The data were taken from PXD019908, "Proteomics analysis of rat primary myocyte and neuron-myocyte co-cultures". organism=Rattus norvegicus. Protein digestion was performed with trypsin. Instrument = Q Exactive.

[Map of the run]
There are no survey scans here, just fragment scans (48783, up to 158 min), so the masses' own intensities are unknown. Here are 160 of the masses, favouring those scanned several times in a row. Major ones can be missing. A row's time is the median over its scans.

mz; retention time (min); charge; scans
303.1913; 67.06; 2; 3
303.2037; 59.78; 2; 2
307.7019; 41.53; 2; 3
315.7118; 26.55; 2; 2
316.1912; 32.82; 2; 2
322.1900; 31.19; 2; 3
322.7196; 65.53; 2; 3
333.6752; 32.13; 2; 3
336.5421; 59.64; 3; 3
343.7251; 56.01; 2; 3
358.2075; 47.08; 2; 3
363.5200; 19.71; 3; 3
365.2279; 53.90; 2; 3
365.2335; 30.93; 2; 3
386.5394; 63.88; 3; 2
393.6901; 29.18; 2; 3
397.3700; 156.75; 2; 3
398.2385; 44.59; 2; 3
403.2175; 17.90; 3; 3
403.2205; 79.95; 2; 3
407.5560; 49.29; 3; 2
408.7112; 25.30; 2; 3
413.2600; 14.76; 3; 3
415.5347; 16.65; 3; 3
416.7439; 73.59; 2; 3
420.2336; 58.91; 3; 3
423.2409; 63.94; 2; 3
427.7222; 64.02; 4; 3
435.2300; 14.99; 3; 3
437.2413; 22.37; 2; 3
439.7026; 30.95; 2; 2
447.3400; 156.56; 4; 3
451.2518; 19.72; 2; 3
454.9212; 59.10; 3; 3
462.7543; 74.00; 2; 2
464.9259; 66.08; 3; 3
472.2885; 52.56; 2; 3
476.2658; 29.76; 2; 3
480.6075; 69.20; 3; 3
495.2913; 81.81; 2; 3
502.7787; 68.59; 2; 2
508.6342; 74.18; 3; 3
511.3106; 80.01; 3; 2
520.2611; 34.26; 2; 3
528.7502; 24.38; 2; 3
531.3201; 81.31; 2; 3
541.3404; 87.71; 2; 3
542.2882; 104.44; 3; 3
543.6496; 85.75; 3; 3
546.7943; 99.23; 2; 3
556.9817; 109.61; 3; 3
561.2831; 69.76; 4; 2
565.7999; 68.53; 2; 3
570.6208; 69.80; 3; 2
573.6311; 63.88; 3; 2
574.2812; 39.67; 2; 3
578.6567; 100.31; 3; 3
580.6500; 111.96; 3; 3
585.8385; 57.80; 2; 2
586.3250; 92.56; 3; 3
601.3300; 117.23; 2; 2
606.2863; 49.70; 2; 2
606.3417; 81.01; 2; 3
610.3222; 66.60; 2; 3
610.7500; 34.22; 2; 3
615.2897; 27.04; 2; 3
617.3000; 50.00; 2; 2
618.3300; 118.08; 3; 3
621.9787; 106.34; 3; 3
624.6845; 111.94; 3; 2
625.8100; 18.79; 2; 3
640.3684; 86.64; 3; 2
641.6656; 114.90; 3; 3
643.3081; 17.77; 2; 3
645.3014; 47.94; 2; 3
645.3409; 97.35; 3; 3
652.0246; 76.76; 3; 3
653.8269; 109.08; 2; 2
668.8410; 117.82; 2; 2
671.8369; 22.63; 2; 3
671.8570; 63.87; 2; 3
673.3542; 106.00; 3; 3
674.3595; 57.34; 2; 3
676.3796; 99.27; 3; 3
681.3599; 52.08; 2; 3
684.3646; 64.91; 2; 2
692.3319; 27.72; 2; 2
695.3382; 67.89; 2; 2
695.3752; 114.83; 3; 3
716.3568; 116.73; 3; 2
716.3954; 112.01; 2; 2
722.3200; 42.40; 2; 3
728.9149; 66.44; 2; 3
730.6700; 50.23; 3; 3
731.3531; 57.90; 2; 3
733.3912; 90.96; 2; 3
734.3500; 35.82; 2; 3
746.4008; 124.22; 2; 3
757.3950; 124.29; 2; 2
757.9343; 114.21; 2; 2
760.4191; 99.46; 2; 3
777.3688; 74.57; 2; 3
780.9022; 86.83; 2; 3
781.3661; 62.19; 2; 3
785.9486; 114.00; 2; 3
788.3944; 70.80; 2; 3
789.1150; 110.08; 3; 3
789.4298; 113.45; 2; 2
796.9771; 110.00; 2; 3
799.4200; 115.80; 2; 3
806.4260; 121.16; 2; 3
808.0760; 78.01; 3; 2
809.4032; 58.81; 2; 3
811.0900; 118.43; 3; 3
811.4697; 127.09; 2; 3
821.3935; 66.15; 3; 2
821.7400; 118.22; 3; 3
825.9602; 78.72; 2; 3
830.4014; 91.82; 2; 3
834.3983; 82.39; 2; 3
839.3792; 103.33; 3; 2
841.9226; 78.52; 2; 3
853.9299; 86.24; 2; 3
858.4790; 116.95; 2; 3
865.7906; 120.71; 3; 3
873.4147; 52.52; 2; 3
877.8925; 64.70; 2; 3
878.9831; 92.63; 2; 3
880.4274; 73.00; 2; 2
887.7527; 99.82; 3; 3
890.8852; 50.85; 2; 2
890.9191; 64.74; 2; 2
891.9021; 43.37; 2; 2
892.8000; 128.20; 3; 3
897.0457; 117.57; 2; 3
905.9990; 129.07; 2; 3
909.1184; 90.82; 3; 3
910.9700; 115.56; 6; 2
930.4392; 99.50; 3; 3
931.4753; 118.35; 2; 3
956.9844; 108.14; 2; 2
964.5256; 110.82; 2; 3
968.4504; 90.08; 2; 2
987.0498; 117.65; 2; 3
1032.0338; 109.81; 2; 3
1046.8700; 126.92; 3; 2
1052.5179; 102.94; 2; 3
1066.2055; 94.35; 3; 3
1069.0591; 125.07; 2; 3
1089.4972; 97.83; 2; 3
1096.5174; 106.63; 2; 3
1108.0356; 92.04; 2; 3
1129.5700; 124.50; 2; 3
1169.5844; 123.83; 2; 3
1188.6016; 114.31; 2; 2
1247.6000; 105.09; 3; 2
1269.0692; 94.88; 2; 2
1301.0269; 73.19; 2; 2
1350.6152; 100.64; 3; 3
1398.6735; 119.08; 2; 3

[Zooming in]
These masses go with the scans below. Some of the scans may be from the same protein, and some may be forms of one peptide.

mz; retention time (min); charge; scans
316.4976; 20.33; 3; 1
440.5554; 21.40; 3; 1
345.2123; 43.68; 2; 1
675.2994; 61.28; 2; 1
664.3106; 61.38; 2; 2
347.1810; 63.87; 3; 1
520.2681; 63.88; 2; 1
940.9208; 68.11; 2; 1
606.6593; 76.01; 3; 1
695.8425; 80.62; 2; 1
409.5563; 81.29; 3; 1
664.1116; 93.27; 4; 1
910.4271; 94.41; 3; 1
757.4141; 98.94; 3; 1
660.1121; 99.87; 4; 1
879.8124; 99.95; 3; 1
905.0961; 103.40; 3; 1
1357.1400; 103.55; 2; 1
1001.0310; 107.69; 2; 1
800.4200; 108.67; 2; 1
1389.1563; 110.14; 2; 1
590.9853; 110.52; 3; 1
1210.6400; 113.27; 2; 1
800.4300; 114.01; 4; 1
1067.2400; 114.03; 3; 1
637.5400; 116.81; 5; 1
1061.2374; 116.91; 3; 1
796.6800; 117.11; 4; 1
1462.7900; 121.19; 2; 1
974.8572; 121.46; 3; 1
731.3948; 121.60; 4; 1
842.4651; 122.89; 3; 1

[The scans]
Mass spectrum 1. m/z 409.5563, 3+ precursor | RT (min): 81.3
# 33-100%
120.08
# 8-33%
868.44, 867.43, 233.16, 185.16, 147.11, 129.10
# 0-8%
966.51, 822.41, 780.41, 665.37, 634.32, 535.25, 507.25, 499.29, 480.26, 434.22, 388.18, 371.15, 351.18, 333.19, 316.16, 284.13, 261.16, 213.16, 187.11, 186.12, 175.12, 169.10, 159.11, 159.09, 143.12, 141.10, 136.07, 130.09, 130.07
Assigned peaks:
* 147.11 = y1 +K
* 333.19 = y2 +W
* 480.26 = y3 +F
* 665.37 = y4 +K(+57.02)
* 780.41 = y5 +D
* 867.43 = y6 +S
* 434.22 = y6^2
* 966.51 = y7 +V
* 261.16 = b2 +FL
* 129.10 = y1-18
* 130.09 = y1-17
* 316.16 = y2-17
* 233.16 = a2
* 159.11 = internal VS-28
* 169.10 = internal VS-18
* 185.16 = internal LV-28
* 187.11 = internal VS
* 213.16 = internal LV
* 388.18 = internal SDK(+57.02)
* 535.25 = internal SDK(+57.02)F
* 120.08 = immonium F
* 159.09 = immonium W
First choice: FLVSDK(+57.02)FWK
Assignment confidence: 90%
Runners-up: none close
From: Dipeptidyl peptidase 2 (Dpp7, Q9EPB1)

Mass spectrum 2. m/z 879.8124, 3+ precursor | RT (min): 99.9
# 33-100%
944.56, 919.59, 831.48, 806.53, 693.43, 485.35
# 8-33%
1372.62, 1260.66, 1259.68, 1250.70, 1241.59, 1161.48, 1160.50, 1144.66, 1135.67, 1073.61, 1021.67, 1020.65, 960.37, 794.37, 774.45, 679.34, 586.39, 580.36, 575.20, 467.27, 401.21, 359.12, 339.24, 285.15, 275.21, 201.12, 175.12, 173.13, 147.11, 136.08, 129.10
Assigned peaks:
* 147.11 = y1 +K
* 275.21 = y2 +K
* 485.35 = y4 +PL
* 586.39 = y5 +T
* 774.45 = y7 +GM
* 831.48 = y8 +G
* 944.56 = y9 +L
* 1073.61 = y10 +E
* 1144.66 = y11 +A
* 1259.68 = y12 +D
* 467.27 = b4
* 580.36 = b5 +L
* 693.43 = b6 +L
* 806.53 = b7 +L
* 919.59 = b8 +L
* 1020.65 = b9 +T
* 1135.67 = b10 +D
* 1250.70 = b11 +D
* 129.10 = y1-18
* 339.24 = internal PLK
* 359.12 = internal DDQ
First choice: RPNVLLLLTDDQDAELGGMTPLKK
Assignment confidence: 99%
Runners-up: none close
From: N-acetylglucosamine-6-sulfatase (Gns, Q32KJ5)

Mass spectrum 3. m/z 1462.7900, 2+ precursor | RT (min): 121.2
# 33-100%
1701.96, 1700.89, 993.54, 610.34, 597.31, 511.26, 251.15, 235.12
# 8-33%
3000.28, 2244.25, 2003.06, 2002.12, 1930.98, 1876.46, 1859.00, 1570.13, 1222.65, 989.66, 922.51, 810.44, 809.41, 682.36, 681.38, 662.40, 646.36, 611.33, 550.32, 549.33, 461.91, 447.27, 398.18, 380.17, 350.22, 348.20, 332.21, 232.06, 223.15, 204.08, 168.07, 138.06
Assigned peaks:
* 597.31 = y4
* 809.41 = y6 +PD
* 1700.89 = y16
* 1859.00 = y18 +SA
* 398.18 = b3 +YPH
* 511.26 = b4 +L
* 610.34 = b5 +V
* 681.38 = b6 +A
* 922.51 = b9 +GAL
* 993.54 = b10 +A
* 1222.65 = b13 +ASA
* 1701.96 = b18
* 380.17 = b3-18
* 223.15 = internal HL-28
* 251.15 = internal HL
* 348.20 = internal PHL
* 350.22 = internal HLV
* 447.27 = internal PHLV
First choice: YPHLVAGALAASAPVIAVAGLGNPDQFFR picked at isotope +2
Assignment confidence: 90%
Runners-up: none close
From: Dipeptidyl peptidase 2 (Dpp7, Q9EPB1)

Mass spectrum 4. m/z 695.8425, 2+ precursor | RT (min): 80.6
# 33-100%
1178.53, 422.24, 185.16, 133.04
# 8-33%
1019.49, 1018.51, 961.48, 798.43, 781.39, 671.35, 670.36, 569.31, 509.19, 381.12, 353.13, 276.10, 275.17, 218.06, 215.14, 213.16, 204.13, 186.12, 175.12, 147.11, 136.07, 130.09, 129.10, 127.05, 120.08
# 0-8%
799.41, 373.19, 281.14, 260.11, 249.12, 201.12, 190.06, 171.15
Assigned peaks:
* 147.11 = y1 +K
* 204.13 = y2 +G
* 275.17 = y3 +A
* 422.24 = y4 +F
* 569.31 = y5 +F
* 670.36 = y6 +T
* 798.43 = y7 +Q
* 961.48 = y8 +Y
* 1018.51 = y9 +G
* 1178.53 = y10 +C(+57.02)
* 213.16 = b2 +LV
* 373.19 = b3 +C(+57.02)
* 129.10 = y1-18
* 130.09 = y1-17
* 186.12 = y2-18
* 781.39 = y7-17
* 185.16 = a2
* 190.06 = internal C(+57.02)G-28
* 218.06 = internal C(+57.02)G
* 249.12 = internal TF
* 260.11 = internal VC(+57.02)
* 381.12 = internal C(+57.02)GY
* 120.08 = immonium F
* 133.04 = immonium C(cam)
* 136.07 = immonium Y
First choice: LVC(+57.02)GYQTFFAGK
Assignment confidence: 99%
Runners-up: none close
From: N-acetylglucosamine-6-sulfatase (Gns, Q32KJ5)

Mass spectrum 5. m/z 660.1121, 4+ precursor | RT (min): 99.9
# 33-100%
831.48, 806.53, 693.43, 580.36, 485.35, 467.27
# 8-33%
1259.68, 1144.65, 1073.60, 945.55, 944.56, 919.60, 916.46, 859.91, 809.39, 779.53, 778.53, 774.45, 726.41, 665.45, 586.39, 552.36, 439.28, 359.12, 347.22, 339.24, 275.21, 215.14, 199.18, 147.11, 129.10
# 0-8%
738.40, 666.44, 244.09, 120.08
Same neutral mass as scan 2, at another charge and at about the same time. Shared peaks include that scan's y4, y5, y7, y8, y9, y10, y11 and y12.
Assigned peaks:
* 147.11 = y1 +K
* 275.21 = y2 +K
* 485.35 = y4 +PL
* 586.39 = y5 +T
* 774.45 = y7 +GM
* 831.48 = y8 +G
* 944.56 = y9 +L
* 1073.60 = y10 +E
* 1144.65 = y11 +A
* 1259.68 = y12 +D
* 809.39 = y15^2 +DDQ
* 859.91 = y16^2 +T
* 916.46 = y17^2 +L
* 467.27 = b4
* 580.36 = b5 +L
* 693.43 = b6 +L
* 347.22 = b6^2
* 806.53 = b7 +L
* 919.60 = b8 +L
* 129.10 = y1-18
* 738.40 = b13-18^2
* 439.28 = a4
* 665.45 = a6
* 778.53 = a7
* 215.14 = internal LT
* 244.09 = internal DQ
* 339.24 = internal PLK
* 359.12 = internal DDQ
First choice: RPNVLLLLTDDQDAELGGMTPLKK
Assignment confidence: 99%
Runners-up: none close
From: N-acetylglucosamine-6-sulfatase (Gns, Q32KJ5)

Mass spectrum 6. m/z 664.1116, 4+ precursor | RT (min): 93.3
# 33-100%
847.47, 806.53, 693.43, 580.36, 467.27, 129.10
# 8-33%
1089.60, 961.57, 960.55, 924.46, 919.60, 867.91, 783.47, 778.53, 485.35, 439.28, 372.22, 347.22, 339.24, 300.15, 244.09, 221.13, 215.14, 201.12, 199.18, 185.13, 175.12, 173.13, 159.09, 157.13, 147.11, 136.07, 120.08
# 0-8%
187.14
Compared with scan 5, this peptide measures about 16.00 Da heavier. The peaks in common include scan 5's b4, b5, b6, b6^2, b7, b8, y1 and y4. Shifted by that mass, divided by the ion's charge: scan 5's y8 to 847.47, y9 to 960.55, y10 to 1089.60, y16^2 to 867.91, y17^2 to 924.46.
Assigned peaks:
* 147.11 = y1 +K
* 485.35 = y4 +PLK
* 847.47 = y8
* 960.55 = y9 +L
* 1089.60 = y10 +E
* 867.91 = y16^2
* 924.46 = y17^2 +L
* 467.27 = b4
* 580.36 = b5 +L
* 693.43 = b6 +L
* 347.22 = b6^2
* 806.53 = b7 +L
* 919.60 = b8 +L
* 129.10 = y1-18
* 783.47 = y8-64
* 439.28 = a4
* 778.53 = a7
* 187.14 = internal LT-28
* 215.14 = internal LT
* 244.09 = internal DQ
* 339.24 = internal PLK
First choice: RPNVLLLLTDDQDAELGGM(+15.99)TPLKK
Assignment confidence: 90%
Runners-up: none close
From: N-acetylglucosamine-6-sulfatase (Gns, Q32KJ5)

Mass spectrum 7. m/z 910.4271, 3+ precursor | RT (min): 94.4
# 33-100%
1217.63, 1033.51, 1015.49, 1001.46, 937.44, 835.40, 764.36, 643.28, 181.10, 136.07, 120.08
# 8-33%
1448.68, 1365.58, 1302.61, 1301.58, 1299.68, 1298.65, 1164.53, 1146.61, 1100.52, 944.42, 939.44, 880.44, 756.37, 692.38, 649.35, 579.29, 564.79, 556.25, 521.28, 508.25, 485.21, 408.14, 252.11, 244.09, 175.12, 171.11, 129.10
Assigned peaks:
* 175.12 = y1 +R
* 485.21 = y3 +YM(+15.99)
* 556.25 = y4 +A
* 643.28 = y5 +S
* 756.37 = y6 +L
* 944.42 = y8 +GM
* 1001.46 = y9 +G
* 1164.53 = y10 +Y
* 1365.58 = y13 +GGS
* 252.11 = b2 +HN
* 521.28 = b5 +LGV
* 649.35 = b6 +Q
* 764.36 = b7 +D
* 835.40 = b8 +A
* 1033.51 = b10 +PT
* 1146.61 = b11 +I
* 1217.63 = b12 +A
* 579.29 = y5-64
* 1100.52 = y10-64
* 939.44 = y18-17^2
* 1015.49 = b10-18
* 508.25 = b10-18^2
* 564.79 = b11-18^2
* 171.11 = internal LG
* 244.09 = internal QD
* 120.08 = immonium F
* 136.07 = immonium Y
First choice: HNLGVQDAPTIAFGGSYGGMLSAYM(+15.99)R
Assignment confidence: 99%
Runners-up: none close
From: Dipeptidyl peptidase 2 (Dpp7, Q9EPB1)

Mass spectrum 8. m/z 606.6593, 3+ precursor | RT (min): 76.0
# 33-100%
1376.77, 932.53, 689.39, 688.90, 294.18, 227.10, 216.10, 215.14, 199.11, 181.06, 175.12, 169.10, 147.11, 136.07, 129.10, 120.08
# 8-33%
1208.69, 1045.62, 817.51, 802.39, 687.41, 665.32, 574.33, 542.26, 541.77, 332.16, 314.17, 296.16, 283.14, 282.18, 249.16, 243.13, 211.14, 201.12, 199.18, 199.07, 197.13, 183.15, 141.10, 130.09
Assigned peaks:
* 147.11 = y1 +K
* 817.51 = y7
* 932.53 = y8 +D
* 1045.62 = y9 +L
* 1208.69 = y10 +Y
* 1376.77 = y12 +PA
* 688.90 = y12^2
* 216.10 = b2 +SQ
* 129.10 = y1-18
* 130.09 = y1-17
* 199.07 = b2-17
* 332.16 = internal PAY
* 136.07 = immonium Y
* 689.39 = y12^2 M+1
First choice: SQPEPAYLDTLNTLKK
Assignment confidence: 90%
Runners-up: none close
From: Utrophin (Utrn, G3V7L1)

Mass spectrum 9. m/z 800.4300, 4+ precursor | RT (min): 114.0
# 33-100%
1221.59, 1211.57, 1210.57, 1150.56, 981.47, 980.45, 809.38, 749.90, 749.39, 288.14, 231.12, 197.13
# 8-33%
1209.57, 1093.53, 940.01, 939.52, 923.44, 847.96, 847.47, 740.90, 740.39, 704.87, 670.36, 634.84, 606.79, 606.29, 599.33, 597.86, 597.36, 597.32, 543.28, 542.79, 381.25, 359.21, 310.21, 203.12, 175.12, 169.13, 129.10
Assigned peaks:
* 175.12 = y1 +R
* 597.32 = y4 +QFF
* 809.38 = y6 +PD
* 923.44 = y7 +N
* 980.45 = y8 +G
* 1093.53 = y9 +L
* 1150.56 = y10 +G
* 1221.59 = y11 +A
* 542.79 = b10^2
* 599.33 = b11^2 +L
* 634.84 = b12^2 +A
* 670.36 = b13^2 +A
* 749.39 = b15^2 +SA
* 847.47 = b17^2 +PV
* 939.52 = b19^2 +IA
* 704.87 = b14-18^2
* 740.39 = b15-18^2
* 169.13 = internal PV-28
* 197.13 = internal PV
* 310.21 = internal PVI
* 749.90 = b15^2 M+1
First choice: M(+15.99)KYPHLVAGALAASAPVIAVAGLGNPDQFFR picked at isotope +1
Assignment confidence: 85%
Runners-up: MKYP(+15.99)HLVAGALAASAPVIAVAGLGNPDQFFR picked at isotope +1, 15%
The doubt is over which residue is modified.
From: Dipeptidyl peptidase 2 (Dpp7, Q9EPB1)

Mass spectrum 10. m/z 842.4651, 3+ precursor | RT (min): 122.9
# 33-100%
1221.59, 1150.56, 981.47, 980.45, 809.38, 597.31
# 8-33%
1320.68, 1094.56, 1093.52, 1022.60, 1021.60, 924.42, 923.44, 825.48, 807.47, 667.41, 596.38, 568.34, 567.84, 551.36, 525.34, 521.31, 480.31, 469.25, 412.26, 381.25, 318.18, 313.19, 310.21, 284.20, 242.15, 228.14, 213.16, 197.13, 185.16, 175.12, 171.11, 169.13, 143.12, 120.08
Assigned peaks:
* 175.12 = y1 +R
* 469.25 = y3 +FF
* 597.31 = y4 +Q
* 809.38 = y6 +PD
* 923.44 = y7 +N
* 980.45 = y8 +G
* 1093.52 = y9 +L
* 1150.56 = y10 +G
* 1221.59 = y11 +A
* 1320.68 = y12 +V
* 213.16 = b2 +LV
* 284.20 = b3 +A
* 412.26 = b5 +GA
* 525.34 = b6 +L
* 596.38 = b7 +A
* 667.41 = b8 +A
* 825.48 = b10 +SA
* 1021.60 = b12 +PV
* 807.47 = b10-18
* 185.16 = a2
* 143.12 = internal VA-28
* 169.13 = internal PV-28
* 171.11 = internal VA
* 197.13 = internal PV
* 228.14 = internal VAG
* 242.15 = internal GAL
* 310.21 = internal PVI
* 313.19 = internal AGAL
* 480.31 = internal PVIAV
* 120.08 = immonium F
First choice: LVAGALAASAPVIAVAGLGNPDQFFR
Assignment confidence: 99%
Runners-up: none close
From: Dipeptidyl peptidase 2 (Dpp7, Q9EPB1)

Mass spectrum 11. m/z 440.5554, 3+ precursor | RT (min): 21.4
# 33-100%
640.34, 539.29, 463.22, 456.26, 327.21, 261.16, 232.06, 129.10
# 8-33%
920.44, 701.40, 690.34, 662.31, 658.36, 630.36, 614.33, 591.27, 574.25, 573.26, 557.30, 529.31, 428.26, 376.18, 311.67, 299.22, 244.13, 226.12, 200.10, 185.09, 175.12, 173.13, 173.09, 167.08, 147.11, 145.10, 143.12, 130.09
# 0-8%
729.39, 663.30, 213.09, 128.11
Assigned peaks:
* 147.11 = y1 +K
* 261.16 = y2 +N
* 376.18 = y3 +D
* 463.22 = y4 +S
* 591.27 = y5 +Q
* 662.31 = y6 +A
* 327.21 = b3 +RAV
* 456.26 = b4 +E
* 557.30 = b5 +T
* 658.36 = b6 +T
* 729.39 = b7 +A
* 129.10 = y1-18
* 130.09 = y1-17
* 244.13 = y2-17
* 573.26 = y5-18
* 574.25 = y5-17
* 539.29 = b5-18
* 640.34 = b6-18
* 299.22 = a3
* 428.26 = a4
* 529.31 = a5
* 630.36 = a6
* 701.40 = a7
* 145.10 = internal TA-28
* 173.09 = internal TA
* 200.10 = internal AQ
First choice: RAVETTAQSDNK
Assignment confidence: 99%
Runners-up: none close
From: V-type proton ATPase catalytic subunit A (Atp6v1a, A0A1W2Q641)

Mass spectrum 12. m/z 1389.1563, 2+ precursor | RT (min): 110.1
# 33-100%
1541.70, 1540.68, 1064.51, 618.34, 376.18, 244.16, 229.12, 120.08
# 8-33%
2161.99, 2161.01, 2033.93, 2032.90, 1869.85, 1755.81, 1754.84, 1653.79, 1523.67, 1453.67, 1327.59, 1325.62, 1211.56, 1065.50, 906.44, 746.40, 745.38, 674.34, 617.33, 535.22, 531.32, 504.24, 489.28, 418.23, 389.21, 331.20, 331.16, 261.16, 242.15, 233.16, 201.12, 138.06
Assigned peaks:
* 244.16 = y2 +PK
* 331.20 = y3 +S
* 418.23 = y4 +S
* 531.32 = y5 +L
* 618.34 = y6 +S
* 746.40 = y7 +Q
* 906.44 = y8 +C(+57.02)
* 1064.51 = y10 +GT
* 1211.56 = y11 +F
* 1325.62 = y12 +N
* 1453.67 = y13 +Q
* 1540.68 = y14 +S
* 1653.79 = y15 +I
* 1754.84 = y16 +T
* 1869.85 = y17 +D
* 2032.90 = y18 +Y
* 2161.01 = y20 +GA
* 229.12 = b2 +DL
* 376.18 = b3 +F
* 489.28 = b4 +L
* 617.33 = b5 +Q
* 674.34 = b6 +G
* 745.38 = b7 +A
* 1523.67 = y14-17
* 201.12 = a2
* 233.16 = internal LF-28
* 242.15 = internal LQ
* 261.16 = internal LF
* 389.21 = internal FLQ
* 120.08 = immonium F
First choice: DLFLQGAYDTISQNFGTC(+57.02)QSLSSPK
Assignment confidence: 99%
Runners-up: none close
From: Dipeptidyl peptidase 2 (Dpp7, Q9EPB1)

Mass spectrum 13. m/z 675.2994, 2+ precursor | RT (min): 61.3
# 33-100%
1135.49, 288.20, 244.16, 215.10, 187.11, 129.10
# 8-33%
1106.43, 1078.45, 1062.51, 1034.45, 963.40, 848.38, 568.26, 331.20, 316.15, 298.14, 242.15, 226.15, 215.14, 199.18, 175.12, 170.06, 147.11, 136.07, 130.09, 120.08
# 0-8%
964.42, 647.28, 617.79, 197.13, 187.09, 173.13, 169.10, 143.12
Assigned peaks:
* 147.11 = y1 +K
* 244.16 = y2 +P
* 331.20 = y3 +S
* 963.40 = y8
* 1034.45 = y9 +A
* 1135.49 = y10 +T
* 568.26 = y10^2
* 617.79 = y11^2 +V
* 215.10 = b2 +DV
* 316.15 = b3 +T
* 1106.43 = b10
* 129.10 = y1-18
* 130.09 = y1-17
* 226.15 = y2-18
* 298.14 = b3-18
* 187.11 = a2
* 120.08 = immonium F
* 136.07 = immonium Y
First choice: DVTADFYGQSPK with a sodium ion in place of a proton (+21.982 Da) (unlocalised)
Assignment confidence: 90%
Runners-up: none close
From: Dipeptidyl peptidase 2 (Dpp7, Q9EPB1)

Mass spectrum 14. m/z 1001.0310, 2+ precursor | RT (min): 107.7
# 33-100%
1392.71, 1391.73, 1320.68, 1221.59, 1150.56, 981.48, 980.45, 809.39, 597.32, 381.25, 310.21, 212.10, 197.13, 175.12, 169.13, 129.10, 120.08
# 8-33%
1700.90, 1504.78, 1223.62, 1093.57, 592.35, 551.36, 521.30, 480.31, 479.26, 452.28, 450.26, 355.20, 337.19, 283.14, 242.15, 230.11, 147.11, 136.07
Compared with scan 10, the neutral mass is about 524.33 Da lighter. Recurring here: scan 10's y1, y4, y6, y8, y10, y11 and y12.
Assigned peaks:
* 175.12 = y1 +R
* 597.32 = y4 +QFF
* 809.39 = y6 +PD
* 980.45 = y8 +GN
* 1150.56 = y10 +GL
* 1221.59 = y11 +A
* 1320.68 = y12 +V
* 1504.78 = y14 +IA
* 1700.90 = y16 +PV
* 230.11 = b3 +AAS
* 212.10 = b3-18
* 283.14 = b4-18
* 479.26 = b6-18
* 592.35 = b7-18
* 169.13 = internal PV-28
* 197.13 = internal PV
* 242.15 = internal AVA
* 310.21 = internal PVI
* 355.20 = internal SAPV
* 381.25 = internal APVI
* 480.31 = internal PVIAV
* 120.08 = immonium F
First choice: AASAPVIAVAGLGNPDQFFR
Assignment confidence: 99%
Runners-up: none close
From: Dipeptidyl peptidase 2 (Dpp7, Q9EPB1)

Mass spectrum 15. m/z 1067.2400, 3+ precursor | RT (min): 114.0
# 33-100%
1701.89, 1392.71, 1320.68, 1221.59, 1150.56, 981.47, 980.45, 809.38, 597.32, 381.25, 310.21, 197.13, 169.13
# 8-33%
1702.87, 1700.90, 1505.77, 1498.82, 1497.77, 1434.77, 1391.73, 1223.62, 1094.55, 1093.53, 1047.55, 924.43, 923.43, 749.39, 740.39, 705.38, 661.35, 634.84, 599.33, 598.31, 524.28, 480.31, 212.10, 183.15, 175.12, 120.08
Assigned peaks:
* 175.12 = y1 +R
* 597.32 = y4 +QFF
* 809.38 = y6 +PD
* 923.43 = y7 +N
* 980.45 = y8 +G
* 1093.53 = y9 +L
* 1150.56 = y10 +G
* 1221.59 = y11 +A
* 1320.68 = y12 +V
* 1391.73 = y13 +A
* 1700.90 = y16 +PVI
* 599.33 = b11^2
* 634.84 = b12^2 +A
* 1497.77 = b15 +ASA
* 749.39 = b15^2
* 661.35 = b13-18^2
* 740.39 = b15-18^2
* 169.13 = internal PV-28
* 197.13 = internal PV
* 212.10 = internal NP
* 310.21 = internal PVI
* 480.31 = internal PVIAV
* 120.08 = immonium F
* 1701.89 = y16 M+1
First choice: M(+15.99)KYPHLVAGALAASAPVIAVAGLGNPDQFFR picked at isotope +2
Assignment confidence: 70%
Runners-up: MKYP(+15.99)HLVAGALAASAPVIAVAGLGNPDQFFR picked at isotope +2, 15%
The doubt is over which residue is modified.
From: Dipeptidyl peptidase 2 (Dpp7, Q9EPB1)

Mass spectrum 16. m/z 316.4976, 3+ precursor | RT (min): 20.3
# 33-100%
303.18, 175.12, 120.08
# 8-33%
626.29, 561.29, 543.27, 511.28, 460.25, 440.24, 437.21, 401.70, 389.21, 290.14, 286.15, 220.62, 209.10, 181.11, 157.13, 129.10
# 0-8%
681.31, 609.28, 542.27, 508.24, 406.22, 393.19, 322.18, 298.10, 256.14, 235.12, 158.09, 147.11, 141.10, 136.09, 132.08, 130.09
Assigned peaks:
* 175.12 = y1 +R
* 303.18 = y2 +Q
* 440.24 = y3 +H
* 220.62 = y3^2
* 511.28 = y4 +A
* 256.14 = y4^2
* 626.29 = y5 +D
* 209.10 = b2 +HA
* 322.18 = b3 +L
* 437.21 = b4 +D
* 158.09 = y1-17
* 286.15 = y2-17
* 609.28 = y5-17
* 181.11 = a2
First choice: HALDAHQR
Assignment confidence: 99%
Runners-up: none close
From: V-type proton ATPase subunit F (Atp6v1f, P50408)

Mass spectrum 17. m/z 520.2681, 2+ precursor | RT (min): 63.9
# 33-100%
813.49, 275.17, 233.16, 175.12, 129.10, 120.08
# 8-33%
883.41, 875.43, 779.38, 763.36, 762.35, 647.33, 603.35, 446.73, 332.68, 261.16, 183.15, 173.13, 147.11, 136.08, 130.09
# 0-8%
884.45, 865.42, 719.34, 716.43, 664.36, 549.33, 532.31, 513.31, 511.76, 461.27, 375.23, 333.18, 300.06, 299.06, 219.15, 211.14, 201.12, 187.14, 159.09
Assigned peaks:
* 175.12 = y1 +R
* 549.33 = y4 +AFR
* 275.17 = y4^2
* 664.36 = y5 +D
* 332.68 = y5^2
* 779.38 = y6 +D
* 446.73 = y7^2 +L
* 261.16 = b2 +FL
* 865.42 = b7
* 461.27 = y3-17
* 532.31 = y4-17
* 647.33 = y5-17
* 762.35 = y6-17
* 875.43 = y7-17
* 233.16 = a2
* 511.76 = precursor-17^2
* 120.08 = immonium F
First choice: FLDDAFRR
Assignment confidence: 98%
Runners-up: none close
From: N-acetylglucosamine-6-sulfatase (Gns, Q32KJ5)

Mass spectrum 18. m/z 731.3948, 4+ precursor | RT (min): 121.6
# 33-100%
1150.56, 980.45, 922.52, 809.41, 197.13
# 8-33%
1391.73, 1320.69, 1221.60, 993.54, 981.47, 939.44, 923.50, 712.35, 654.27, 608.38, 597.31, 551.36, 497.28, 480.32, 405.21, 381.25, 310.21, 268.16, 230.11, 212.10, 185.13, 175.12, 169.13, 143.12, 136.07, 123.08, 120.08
Against scan 10, the neutral mass is about 397.18 Da heavier. The peaks in common include that scan's y1, y4, y8, y10, y11 and y12. Shifted by that mass: that scan's b6 to 922.52 (b9 here), b7 to 993.54 (b10 here).
Assigned peaks:
* 175.12 = y1 +R
* 597.31 = y4 +QFF
* 712.35 = y5 +D
* 809.41 = y6 +P
* 405.21 = y6^2
* 980.45 = y8 +GN
* 1150.56 = y10 +GL
* 1221.60 = y11 +A
* 1320.69 = y12 +V
* 1391.73 = y13 +A
* 922.52 = b9
* 993.54 = b10 +A
* 497.28 = b10^2
* 169.13 = internal PV-28
* 185.13 = internal AL
* 197.13 = internal PV
* 212.10 = internal NP
* 230.11 = internal AAS
* 268.16 = internal APV
* 310.21 = internal PVI
* 381.25 = internal APVI
* 120.08 = immonium F
* 136.07 = immonium Y
First choice: YPHLVAGALAASAPVIAVAGLGNPDQFFR
Assignment confidence: 90%
Runners-up: none close
From: Dipeptidyl peptidase 2 (Dpp7, Q9EPB1)

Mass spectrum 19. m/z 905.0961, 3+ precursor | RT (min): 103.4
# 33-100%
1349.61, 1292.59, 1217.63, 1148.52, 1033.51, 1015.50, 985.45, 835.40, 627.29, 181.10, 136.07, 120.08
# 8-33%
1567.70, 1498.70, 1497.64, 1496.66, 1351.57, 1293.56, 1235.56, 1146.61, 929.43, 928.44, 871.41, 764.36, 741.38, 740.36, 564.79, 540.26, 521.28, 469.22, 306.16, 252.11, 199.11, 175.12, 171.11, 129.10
Against scan 7, this peptide measures about 15.99 Da lighter. The peaks in common include scan 7's b2, b5, b7, b8, b10, b11, b12 and y1. Shifted by that mass: that scan's y3 to 469.22, y4 to 540.26, y5 to 627.29, y6 to 740.36, y8 to 928.44.
Assigned peaks:
* 175.12 = y1 +R
* 306.16 = y2 +M
* 469.22 = y3 +Y
* 540.26 = y4 +A
* 627.29 = y5 +S
* 740.36 = y6 +L
* 871.41 = y7 +M
* 928.44 = y8 +G
* 985.45 = y9 +G
* 1148.52 = y10 +Y
* 1235.56 = y11 +S
* 1292.59 = y12 +G
* 1349.61 = y13 +G
* 1496.66 = y14 +F
* 1567.70 = y15 +A
* 252.11 = b2 +HN
* 521.28 = b5 +LGV
* 764.36 = b7 +QD
* 835.40 = b8 +A
* 1033.51 = b10 +PT
* 1146.61 = b11 +I
* 1217.63 = b12 +A
* 1015.50 = b10-18
* 564.79 = b11-18^2
* 171.11 = internal LG
* 181.10 = internal PT-18
* 199.11 = internal PT
* 120.08 = immonium F
* 136.07 = immonium Y
First choice: HNLGVQDAPTIAFGGSYGGMLSAYMR
Assignment confidence: 99%
Runners-up: none close
From: Dipeptidyl peptidase 2 (Dpp7, Q9EPB1)

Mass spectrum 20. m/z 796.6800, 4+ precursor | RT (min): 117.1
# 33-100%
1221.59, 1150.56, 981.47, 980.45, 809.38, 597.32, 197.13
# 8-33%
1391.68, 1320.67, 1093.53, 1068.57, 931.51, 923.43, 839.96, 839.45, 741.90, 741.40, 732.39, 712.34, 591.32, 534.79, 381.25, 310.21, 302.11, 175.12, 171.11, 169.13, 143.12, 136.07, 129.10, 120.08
Assigned peaks:
* 175.12 = y1 +R
* 597.32 = y4 +QFF
* 712.34 = y5 +D
* 809.38 = y6 +P
* 923.43 = y7 +N
* 980.45 = y8 +G
* 1093.53 = y9 +L
* 1150.56 = y10 +G
* 1221.59 = y11 +A
* 1320.67 = y12 +V
* 1391.68 = y13 +A
* 1068.57 = b10
* 534.79 = b10^2
* 591.32 = b11^2 +L
* 741.40 = b15^2
* 839.45 = b17^2 +PV
* 931.51 = b19^2 +IA
* 732.39 = b15-18^2
* 143.12 = internal VA-28
* 169.13 = internal PV-28
* 171.11 = internal VA
* 197.13 = internal PV
* 310.21 = internal PVI
* 120.08 = immonium F
* 136.07 = immonium Y
* 741.90 = b15^2 M+1
* 839.96 = b17^2 M+1
First choice: MKYPHLVAGALAASAPVIAVAGLGNPDQFFR picked at isotope +2
Assignment confidence: 99%
Runners-up: none close
From: Dipeptidyl peptidase 2 (Dpp7, Q9EPB1)

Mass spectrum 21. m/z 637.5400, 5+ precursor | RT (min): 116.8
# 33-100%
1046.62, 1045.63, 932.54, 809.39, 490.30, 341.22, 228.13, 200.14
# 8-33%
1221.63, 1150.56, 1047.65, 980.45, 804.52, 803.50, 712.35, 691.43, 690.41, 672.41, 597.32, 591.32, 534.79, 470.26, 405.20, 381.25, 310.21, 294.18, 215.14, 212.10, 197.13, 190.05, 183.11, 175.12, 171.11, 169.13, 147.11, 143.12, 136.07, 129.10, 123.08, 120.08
Assigned peaks:
* 175.12 = y1 +R
* 597.32 = y4 +QFF
* 712.35 = y5 +D
* 809.39 = y6 +P
* 405.20 = y6^2
* 980.45 = y8 +GN
* 1150.56 = y10 +GL
* 212.10 = b3^2 +MKY
* 534.79 = b10^2
* 591.32 = b11^2 +L
* 228.13 = internal VAG
* 310.21 = internal PVI
* 341.22 = internal LVAG
* 120.08 = immonium F
* 136.07 = immonium Y
First choice: MKYPHLVAGALAASAPVIAVAGLGNPDQFFR picked at isotope +2
Assignment confidence: 90%
Runners-up: none close
From: Dipeptidyl peptidase 2 (Dpp7, Q9EPB1)

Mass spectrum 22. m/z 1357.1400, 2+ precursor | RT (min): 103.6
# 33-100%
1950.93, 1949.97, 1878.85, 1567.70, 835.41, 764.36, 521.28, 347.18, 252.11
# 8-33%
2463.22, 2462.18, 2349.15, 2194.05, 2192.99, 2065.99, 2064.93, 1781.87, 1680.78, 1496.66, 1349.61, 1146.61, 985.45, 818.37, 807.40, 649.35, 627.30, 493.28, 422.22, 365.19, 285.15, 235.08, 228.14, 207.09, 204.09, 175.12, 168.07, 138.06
The same neutral mass as scan 19, at another charge and at about the same time. The peaks in common include that scan's b7, b8, b11, y1, y9, y13, y14 and y15.
Assigned peaks:
* 175.12 = y1 +R
* 627.30 = y5
* 985.45 = y9
* 1349.61 = y13
* 1496.66 = y14 +F
* 1567.70 = y15 +A
* 1680.78 = y16 +I
* 1781.87 = y17 +T
* 2064.93 = y20 +DAP
* 2192.99 = y21 +Q
* 2462.18 = y24 +LGV
* 252.11 = b2 +HN
* 365.19 = b3 +L
* 422.22 = b4 +G
* 521.28 = b5 +V
* 649.35 = b6 +Q
* 764.36 = b7 +D
* 835.41 = b8 +A
* 1146.61 = b11 +PTI
* 235.08 = b2-17
* 347.18 = b3-18
* 818.37 = b8-17
* 493.28 = a5
* 228.14 = internal NL
* 285.15 = internal NLG
First choice: HNLGVQDAPTIAFGGSYGGMLSAYMR
Assignment confidence: 99%
Runners-up: none close
From: Dipeptidyl peptidase 2 (Dpp7, Q9EPB1)

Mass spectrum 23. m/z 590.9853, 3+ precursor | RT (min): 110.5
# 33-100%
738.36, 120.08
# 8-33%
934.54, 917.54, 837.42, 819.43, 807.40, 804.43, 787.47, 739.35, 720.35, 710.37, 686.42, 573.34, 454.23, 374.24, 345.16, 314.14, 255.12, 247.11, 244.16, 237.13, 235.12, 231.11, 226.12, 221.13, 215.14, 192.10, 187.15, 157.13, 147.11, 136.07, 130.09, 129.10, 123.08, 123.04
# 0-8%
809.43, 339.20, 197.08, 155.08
Assigned peaks:
* 147.11 = y1 +K
* 374.24 = y3 +NL
* 573.34 = y5 +AQ
* 686.42 = y6 +L
* 787.47 = y7 +T
* 934.54 = y8 +F
* 235.12 = b2 +HP
* 738.36 = b6
* 837.42 = b7 +V
* 129.10 = y1-18
* 130.09 = y1-17
* 345.16 = b3-18
* 720.35 = b6-18
* 819.43 = b7-18
* 804.43 = b14-17^2
* 809.43 = a7
* 187.15 = internal TL-28
* 215.14 = internal TL
* 226.12 = internal PQ
* 314.14 = internal AQN
* 339.20 = internal PQL
* 454.23 = internal PQLD
* 120.08 = immonium F
First choice: HPQLDFVFTLAQNLK
Assignment confidence: 99%
Runners-up: none close
From: Utrophin (Utrn, G3V7L1)

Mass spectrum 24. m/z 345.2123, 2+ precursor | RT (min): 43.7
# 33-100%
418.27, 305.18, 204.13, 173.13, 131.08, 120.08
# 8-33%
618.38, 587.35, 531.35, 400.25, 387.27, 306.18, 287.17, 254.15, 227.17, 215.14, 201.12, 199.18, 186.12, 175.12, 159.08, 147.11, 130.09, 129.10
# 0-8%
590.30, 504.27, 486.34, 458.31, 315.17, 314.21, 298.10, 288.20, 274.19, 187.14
Assigned peaks:
* 147.11 = y1 +K
* 204.13 = y2 +G
* 305.18 = y3 +T
* 418.27 = y4 +L
* 531.35 = y5 +I
* 618.38 = y6 +S
* 159.08 = b2 +AS
* 129.10 = y1-18
* 130.09 = y1-17
* 186.12 = y2-18
* 287.17 = y3-18
* 400.25 = y4-18
* 201.12 = y4-17^2
* 254.15 = b3-18
* 131.08 = a2
* 187.14 = internal LT-28
* 199.18 = internal IL-28
* 215.14 = internal LT
* 227.17 = internal IL
* 314.21 = internal SIL
First choice: ASILTGK
Assignment confidence: 98%
Runners-up: none close
From: N-acetylglucosamine-6-sulfatase (Gns, Q32KJ5)

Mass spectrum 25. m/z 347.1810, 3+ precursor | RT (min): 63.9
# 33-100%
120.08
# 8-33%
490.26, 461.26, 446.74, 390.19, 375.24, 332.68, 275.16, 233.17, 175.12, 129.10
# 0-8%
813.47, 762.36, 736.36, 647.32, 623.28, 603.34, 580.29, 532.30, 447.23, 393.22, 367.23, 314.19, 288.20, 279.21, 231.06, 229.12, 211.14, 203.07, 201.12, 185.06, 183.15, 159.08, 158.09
The same neutral mass as scan 17, in a different charge state and at about the same time. The peaks in common include that scan's y1, y4^2, y5^2 and y7^2.
Assigned peaks:
* 175.12 = y1 +R
* 275.16 = y4^2 +AFR
* 332.68 = y5^2 +D
* 390.19 = y6^2 +D
* 446.74 = y7^2 +L
* 158.09 = y1-17
* 314.19 = y2-17
* 461.26 = y3-17
* 532.30 = y4-17
* 647.32 = y5-17
* 762.36 = y6-17
* 233.17 = a2
* 201.12 = internal LD-28
* 203.07 = internal DD-28
* 229.12 = internal LD
* 231.06 = internal DD
* 120.08 = immonium F
First choice: FLDDAFRR
Assignment confidence: 99%
Runners-up: none close
From: N-acetylglucosamine-6-sulfatase (Gns, Q32KJ5)

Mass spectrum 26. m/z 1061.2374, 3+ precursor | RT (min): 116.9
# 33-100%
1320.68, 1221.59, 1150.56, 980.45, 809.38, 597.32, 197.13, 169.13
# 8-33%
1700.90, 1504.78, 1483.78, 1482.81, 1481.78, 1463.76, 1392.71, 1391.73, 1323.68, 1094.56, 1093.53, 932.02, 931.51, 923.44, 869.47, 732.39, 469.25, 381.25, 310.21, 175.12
Relative to scan 18, this peptide measures about 259.14 Da heavier. Shared peaks include that scan's y1, y4, y8, y10, y11 and y12.
Assigned peaks:
* 175.12 = y1 +R
* 469.25 = y3 +FF
* 597.32 = y4 +Q
* 809.38 = y6 +PD
* 923.44 = y7 +N
* 980.45 = y8 +G
* 1093.53 = y9 +L
* 1150.56 = y10 +G
* 1221.59 = y11 +A
* 1320.68 = y12 +V
* 1504.78 = y14 +IA
* 1700.90 = y16 +PV
* 869.47 = b7
* 1481.78 = b15
* 931.51 = b19^2
* 1392.71 = b14-18
* 1463.76 = b15-18
* 732.39 = b15-18^2
* 169.13 = internal PV-28
* 197.13 = internal PV
* 310.21 = internal PVI
First choice: MKYPHLVAGALAASAPVIAVAGLGNPDQFFR
Assignment confidence: 90%
Runners-up: none close
From: Dipeptidyl peptidase 2 (Dpp7, Q9EPB1)

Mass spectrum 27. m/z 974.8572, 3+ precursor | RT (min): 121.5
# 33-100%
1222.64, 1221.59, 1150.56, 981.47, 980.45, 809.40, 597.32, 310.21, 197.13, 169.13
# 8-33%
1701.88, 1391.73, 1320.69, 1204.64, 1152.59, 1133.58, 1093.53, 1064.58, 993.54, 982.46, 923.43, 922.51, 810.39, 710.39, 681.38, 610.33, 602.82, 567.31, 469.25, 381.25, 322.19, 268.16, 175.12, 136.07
Same neutral mass as scan 18, at another charge and at about the same time. The peaks in common include that scan's y1, y4, y6, y8, y10, y11, y12 and y13.
Assigned peaks:
* 175.12 = y1 +R
* 322.19 = y2 +F
* 469.25 = y3 +F
* 597.32 = y4 +Q
* 809.40 = y6 +PD
* 923.43 = y7 +N
* 980.45 = y8 +G
* 1093.53 = y9 +L
* 1150.56 = y10 +G
* 1221.59 = y11 +A
* 1320.69 = y12 +V
* 1391.73 = y13 +A
* 610.33 = b5
* 681.38 = b6 +A
* 922.51 = b9 +GAL
* 993.54 = b10 +A
* 1064.58 = b11 +A
* 1222.64 = b13 +SA
* 1133.58 = b12-18
* 567.31 = b12-18^2
* 1204.64 = b13-18
* 602.82 = b13-18^2
* 169.13 = internal PV-28
* 197.13 = internal PV
* 268.16 = internal APV
* 310.21 = internal PVI
* 136.07 = immonium Y
First choice: YPHLVAGALAASAPVIAVAGLGNPDQFFR
Assignment confidence: 99%
Runners-up: none close
From: Dipeptidyl peptidase 2 (Dpp7, Q9EPB1)

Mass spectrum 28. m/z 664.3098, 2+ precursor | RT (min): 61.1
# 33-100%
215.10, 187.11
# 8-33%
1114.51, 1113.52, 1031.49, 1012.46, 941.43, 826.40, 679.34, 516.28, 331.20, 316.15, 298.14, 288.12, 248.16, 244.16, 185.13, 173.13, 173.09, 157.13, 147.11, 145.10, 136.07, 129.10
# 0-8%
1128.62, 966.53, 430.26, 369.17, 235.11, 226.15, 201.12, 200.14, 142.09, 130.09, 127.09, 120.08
Relative to scan 13, this peptide measures about 21.98 Da lighter. Shared peaks include scan 13's b2, b3, y1, y2 and y3. Moved by the same mass: scan 13's y8 to 941.43, y9 to 1012.46, y10 to 1113.52.
Assigned peaks:
* 147.11 = y1 +K
* 244.16 = y2 +P
* 331.20 = y3 +S
* 516.28 = y5 +GQ
* 679.34 = y6 +Y
* 826.40 = y7 +F
* 941.43 = y8 +D
* 1012.46 = y9 +A
* 1113.52 = y10 +T
* 215.10 = b2 +DV
* 316.15 = b3 +T
* 129.10 = y1-18
* 130.09 = y1-17
* 226.15 = y2-18
* 298.14 = b3-18
* 369.17 = b4-18
* 187.11 = a2
* 145.10 = internal TA-28
* 173.09 = internal TA
* 173.13 = internal VT-28
* 201.12 = internal VT
* 288.12 = internal TAD
* 120.08 = immonium F
* 136.07 = immonium Y
First choice: DVTADFYGQSPK
Assignment confidence: 99%
Runners-up: none close
From: Dipeptidyl peptidase 2 (Dpp7, Q9EPB1)

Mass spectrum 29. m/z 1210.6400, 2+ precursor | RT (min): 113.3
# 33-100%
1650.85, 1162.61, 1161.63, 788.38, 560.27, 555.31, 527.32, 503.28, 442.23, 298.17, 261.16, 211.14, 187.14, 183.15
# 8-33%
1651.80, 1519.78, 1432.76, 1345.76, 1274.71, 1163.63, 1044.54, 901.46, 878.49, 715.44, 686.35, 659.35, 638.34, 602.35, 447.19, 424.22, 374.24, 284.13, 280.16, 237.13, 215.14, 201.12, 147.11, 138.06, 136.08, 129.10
Assigned peaks:
* 147.11 = y1 +K
* 261.16 = y2 +N
* 374.24 = y3 +I
* 503.28 = y4 +E
* 602.35 = y5 +V
* 715.44 = y6 +L
* 878.49 = y7 +Y
* 1161.63 = y10 +PAD
* 1274.71 = y11 +L
* 1432.76 = y13 +SA
* 1519.78 = y14 +S
* 1650.85 = y15 +M
* 215.14 = b2 +TI
* 129.10 = y1-18
* 638.34 = b7-18
* 187.14 = a2
* 183.15 = internal IP-28
* 201.12 = internal LS
* 211.14 = internal IP
* 280.16 = internal PLS-18
* 284.13 = internal PAD
* 298.17 = internal PLS
* 447.19 = internal PADY
* 555.31 = internal PLSSGI
* 560.27 = internal PADYL
* 136.08 = immonium Y
First choice: TIPLSSGIMSSALPADYLVEINK picked at isotope +1
Assignment confidence: 99%
Runners-up: none close
From: Utrophin (Utrn, G3V7L1)

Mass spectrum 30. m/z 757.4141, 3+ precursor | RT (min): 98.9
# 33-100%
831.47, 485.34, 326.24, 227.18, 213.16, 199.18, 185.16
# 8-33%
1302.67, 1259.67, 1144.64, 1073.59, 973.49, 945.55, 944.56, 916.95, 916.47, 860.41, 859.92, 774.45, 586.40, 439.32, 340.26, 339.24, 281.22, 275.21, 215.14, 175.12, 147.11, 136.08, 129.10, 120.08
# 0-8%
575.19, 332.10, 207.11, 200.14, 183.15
Compared with scan 2, the neutral mass is about 367.19 Da lighter. Shared peaks include scan 2's y4, y5, y7, y8, y9, y10, y11 and y12. Moved by the same mass: scan 2's b5 to 213.16 (b2 here), b6 to 326.24 (b3 here).
Assigned peaks:
* 147.11 = y1 +K
* 275.21 = y2 +K
* 485.34 = y4 +PL
* 586.40 = y5 +T
* 774.45 = y7 +GM
* 831.47 = y8 +G
* 944.56 = y9 +L
* 1073.59 = y10 +E
* 1144.64 = y11 +A
* 1259.67 = y12 +D
* 859.92 = y16^2
* 916.47 = y17^2 +L
* 213.16 = b2 +VL
* 326.24 = b3 +L
* 439.32 = b4 +L
* 129.10 = y1-18
* 185.16 = a2
* 199.18 = internal LL-28
* 215.14 = internal LT
* 227.18 = internal LL
* 332.10 = internal TDD
* 339.24 = internal PLK
* 340.26 = internal LLL
First choice: VLLLLTDDQDAELGGMTPLKK
Assignment confidence: 99%
Runners-up: none close
From: N-acetylglucosamine-6-sulfatase (Gns, Q32KJ5)

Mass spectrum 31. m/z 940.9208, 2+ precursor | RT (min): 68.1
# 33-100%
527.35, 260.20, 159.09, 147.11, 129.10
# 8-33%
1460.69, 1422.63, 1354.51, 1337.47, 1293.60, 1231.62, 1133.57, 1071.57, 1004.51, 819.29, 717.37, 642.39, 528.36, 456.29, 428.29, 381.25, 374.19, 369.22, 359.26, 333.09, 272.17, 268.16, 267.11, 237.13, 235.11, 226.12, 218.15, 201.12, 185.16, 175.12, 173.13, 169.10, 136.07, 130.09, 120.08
Assigned peaks:
* 175.12 = y1 +R
* 456.29 = y4 +PAL
* 717.37 = y6 +C(+57.02)T
* 1004.51 = y9 +SSL
* 1133.57 = y10 +E
* 1293.60 = y11 +C(+57.02)
* 1422.63 = y12 +E
* 201.12 = b2 +SL
* 173.13 = a2
First choice: SLEEEC(+57.02)ESSLC(+57.02)TPALR
Assignment confidence: 90%
Runners-up: none close
From: Protein phosphatase 1 regulatory subunit 21 (Ppp1r21, F1LYZ8)

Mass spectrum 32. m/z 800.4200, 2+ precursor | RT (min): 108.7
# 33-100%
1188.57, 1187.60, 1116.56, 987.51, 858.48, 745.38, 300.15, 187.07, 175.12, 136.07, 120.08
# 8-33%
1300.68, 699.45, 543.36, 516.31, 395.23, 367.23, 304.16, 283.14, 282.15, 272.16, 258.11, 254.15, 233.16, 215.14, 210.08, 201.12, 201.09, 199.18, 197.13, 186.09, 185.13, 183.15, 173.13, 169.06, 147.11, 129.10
Assigned peaks:
* 175.12 = y1 +R
* 304.16 = y2 +E
* 516.31 = y4 +VL
* 745.38 = y6 +ND
* 858.48 = y7 +I
* 987.51 = y8 +E
* 1116.56 = y9 +E
* 1187.60 = y10 +A
* 1300.68 = y11 +L
* 187.07 = b2 +EG
* 300.15 = b3 +L
* 169.06 = b2-18
* 282.15 = b3-18
* 395.23 = b4-18
* 272.16 = a3
* 185.13 = internal LA
* 201.09 = internal AE
First choice: EGLLAEEINDVLER
Assignment confidence: 99%
Runners-up: none close
From: Utrophin (Utrn, G3V7L1)

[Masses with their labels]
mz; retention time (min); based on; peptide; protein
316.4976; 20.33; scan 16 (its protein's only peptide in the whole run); HALDAHQR; Atp6v1f (rests on one peptide)
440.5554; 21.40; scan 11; RAVETTAQSDNK; Atp6v1a
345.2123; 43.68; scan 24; ASILTGK; Gns
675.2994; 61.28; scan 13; DVTADFYGQSPK plus a sodium ion in place of a proton (+21.982 Da), site not determined; Dpp7
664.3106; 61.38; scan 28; DVTADFYGQSPK; Dpp7
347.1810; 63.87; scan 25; FLDDAFRR; Gns
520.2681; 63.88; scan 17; FLDDAFRR; Gns
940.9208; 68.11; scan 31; SLEEEC(+57.02)ESSLC(+57.02)TPALR; Ppp1r21
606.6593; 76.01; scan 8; SQPEPAYLDTLNTLKK; Utrn
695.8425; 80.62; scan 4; LVC(+57.02)GYQTFFAGK; Gns
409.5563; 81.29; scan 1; FLVSDK(+57.02)FWK; Dpp7
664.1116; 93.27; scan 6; RPNVLLLLTDDQDAELGGM(+15.99)TPLKK; Gns
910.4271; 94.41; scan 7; HNLGVQDAPTIAFGGSYGGMLSAYM(+15.99)R; Dpp7
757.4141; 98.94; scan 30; VLLLLTDDQDAELGGMTPLKK; Gns
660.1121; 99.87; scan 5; RPNVLLLLTDDQDAELGGMTPLKK; Gns
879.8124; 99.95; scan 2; RPNVLLLLTDDQDAELGGMTPLKK; Gns
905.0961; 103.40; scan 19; HNLGVQDAPTIAFGGSYGGMLSAYMR; Dpp7
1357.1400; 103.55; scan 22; HNLGVQDAPTIAFGGSYGGMLSAYMR; Dpp7
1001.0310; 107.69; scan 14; AASAPVIAVAGLGNPDQFFR; Dpp7
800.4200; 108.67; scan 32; EGLLAEEINDVLER; Utrn
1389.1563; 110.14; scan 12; DLFLQGAYDTISQNFGTC(+57.02)QSLSSPK; Dpp7
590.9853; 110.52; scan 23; HPQLDFVFTLAQNLK; Utrn
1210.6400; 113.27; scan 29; TIPLSSGIMSSALPADYLVEINK picked at isotope +1; Utrn
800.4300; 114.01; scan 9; M(+15.99)KYPHLVAGALAASAPVIAVAGLGNPDQFFR picked at isotope +1 (site uncertain); Dpp7
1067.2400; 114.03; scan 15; M(+15.99)KYPHLVAGALAASAPVIAVAGLGNPDQFFR picked at isotope +2 (site uncertain); Dpp7
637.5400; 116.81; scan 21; MKYPHLVAGALAASAPVIAVAGLGNPDQFFR picked at isotope +2; Dpp7
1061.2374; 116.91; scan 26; MKYPHLVAGALAASAPVIAVAGLGNPDQFFR; Dpp7
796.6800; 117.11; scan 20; MKYPHLVAGALAASAPVIAVAGLGNPDQFFR picked at isotope +2; Dpp7
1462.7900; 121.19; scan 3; YPHLVAGALAASAPVIAVAGLGNPDQFFR picked at isotope +2; Dpp7
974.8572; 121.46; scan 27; YPHLVAGALAASAPVIAVAGLGNPDQFFR; Dpp7
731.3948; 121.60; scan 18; YPHLVAGALAASAPVIAVAGLGNPDQFFR; Dpp7
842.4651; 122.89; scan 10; LVAGALAASAPVIAVAGLGNPDQFFR; Dpp7

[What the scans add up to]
- Scans 1, 3, 7, 9, 10, 12, 13, 14, 15, 18, 19, 20, 21, 22, 26, 27 and 28: 8 peptides of Dipeptidyl peptidase 2 (Dpp7, Q9EPB1). These scans cover residues 67-75, 157-225 and 239-263 of its 500 residues.
- Scans 2, 4, 5, 6, 17, 24, 25 and 30: 5 peptides of N-acetylglucosamine-6-sulfatase (Gns, Q32KJ5). These scans cover residues 38-61, 88-94, 130-141 and 276-283 of its 544 residues.
- Scans 8, 23, 29 and 32: 4 peptides of Utrophin (Utrn, G3V7L1). These scans cover residues 762-775, 906-921, 1846-1868 and 2267-2281 of its 3419 residues.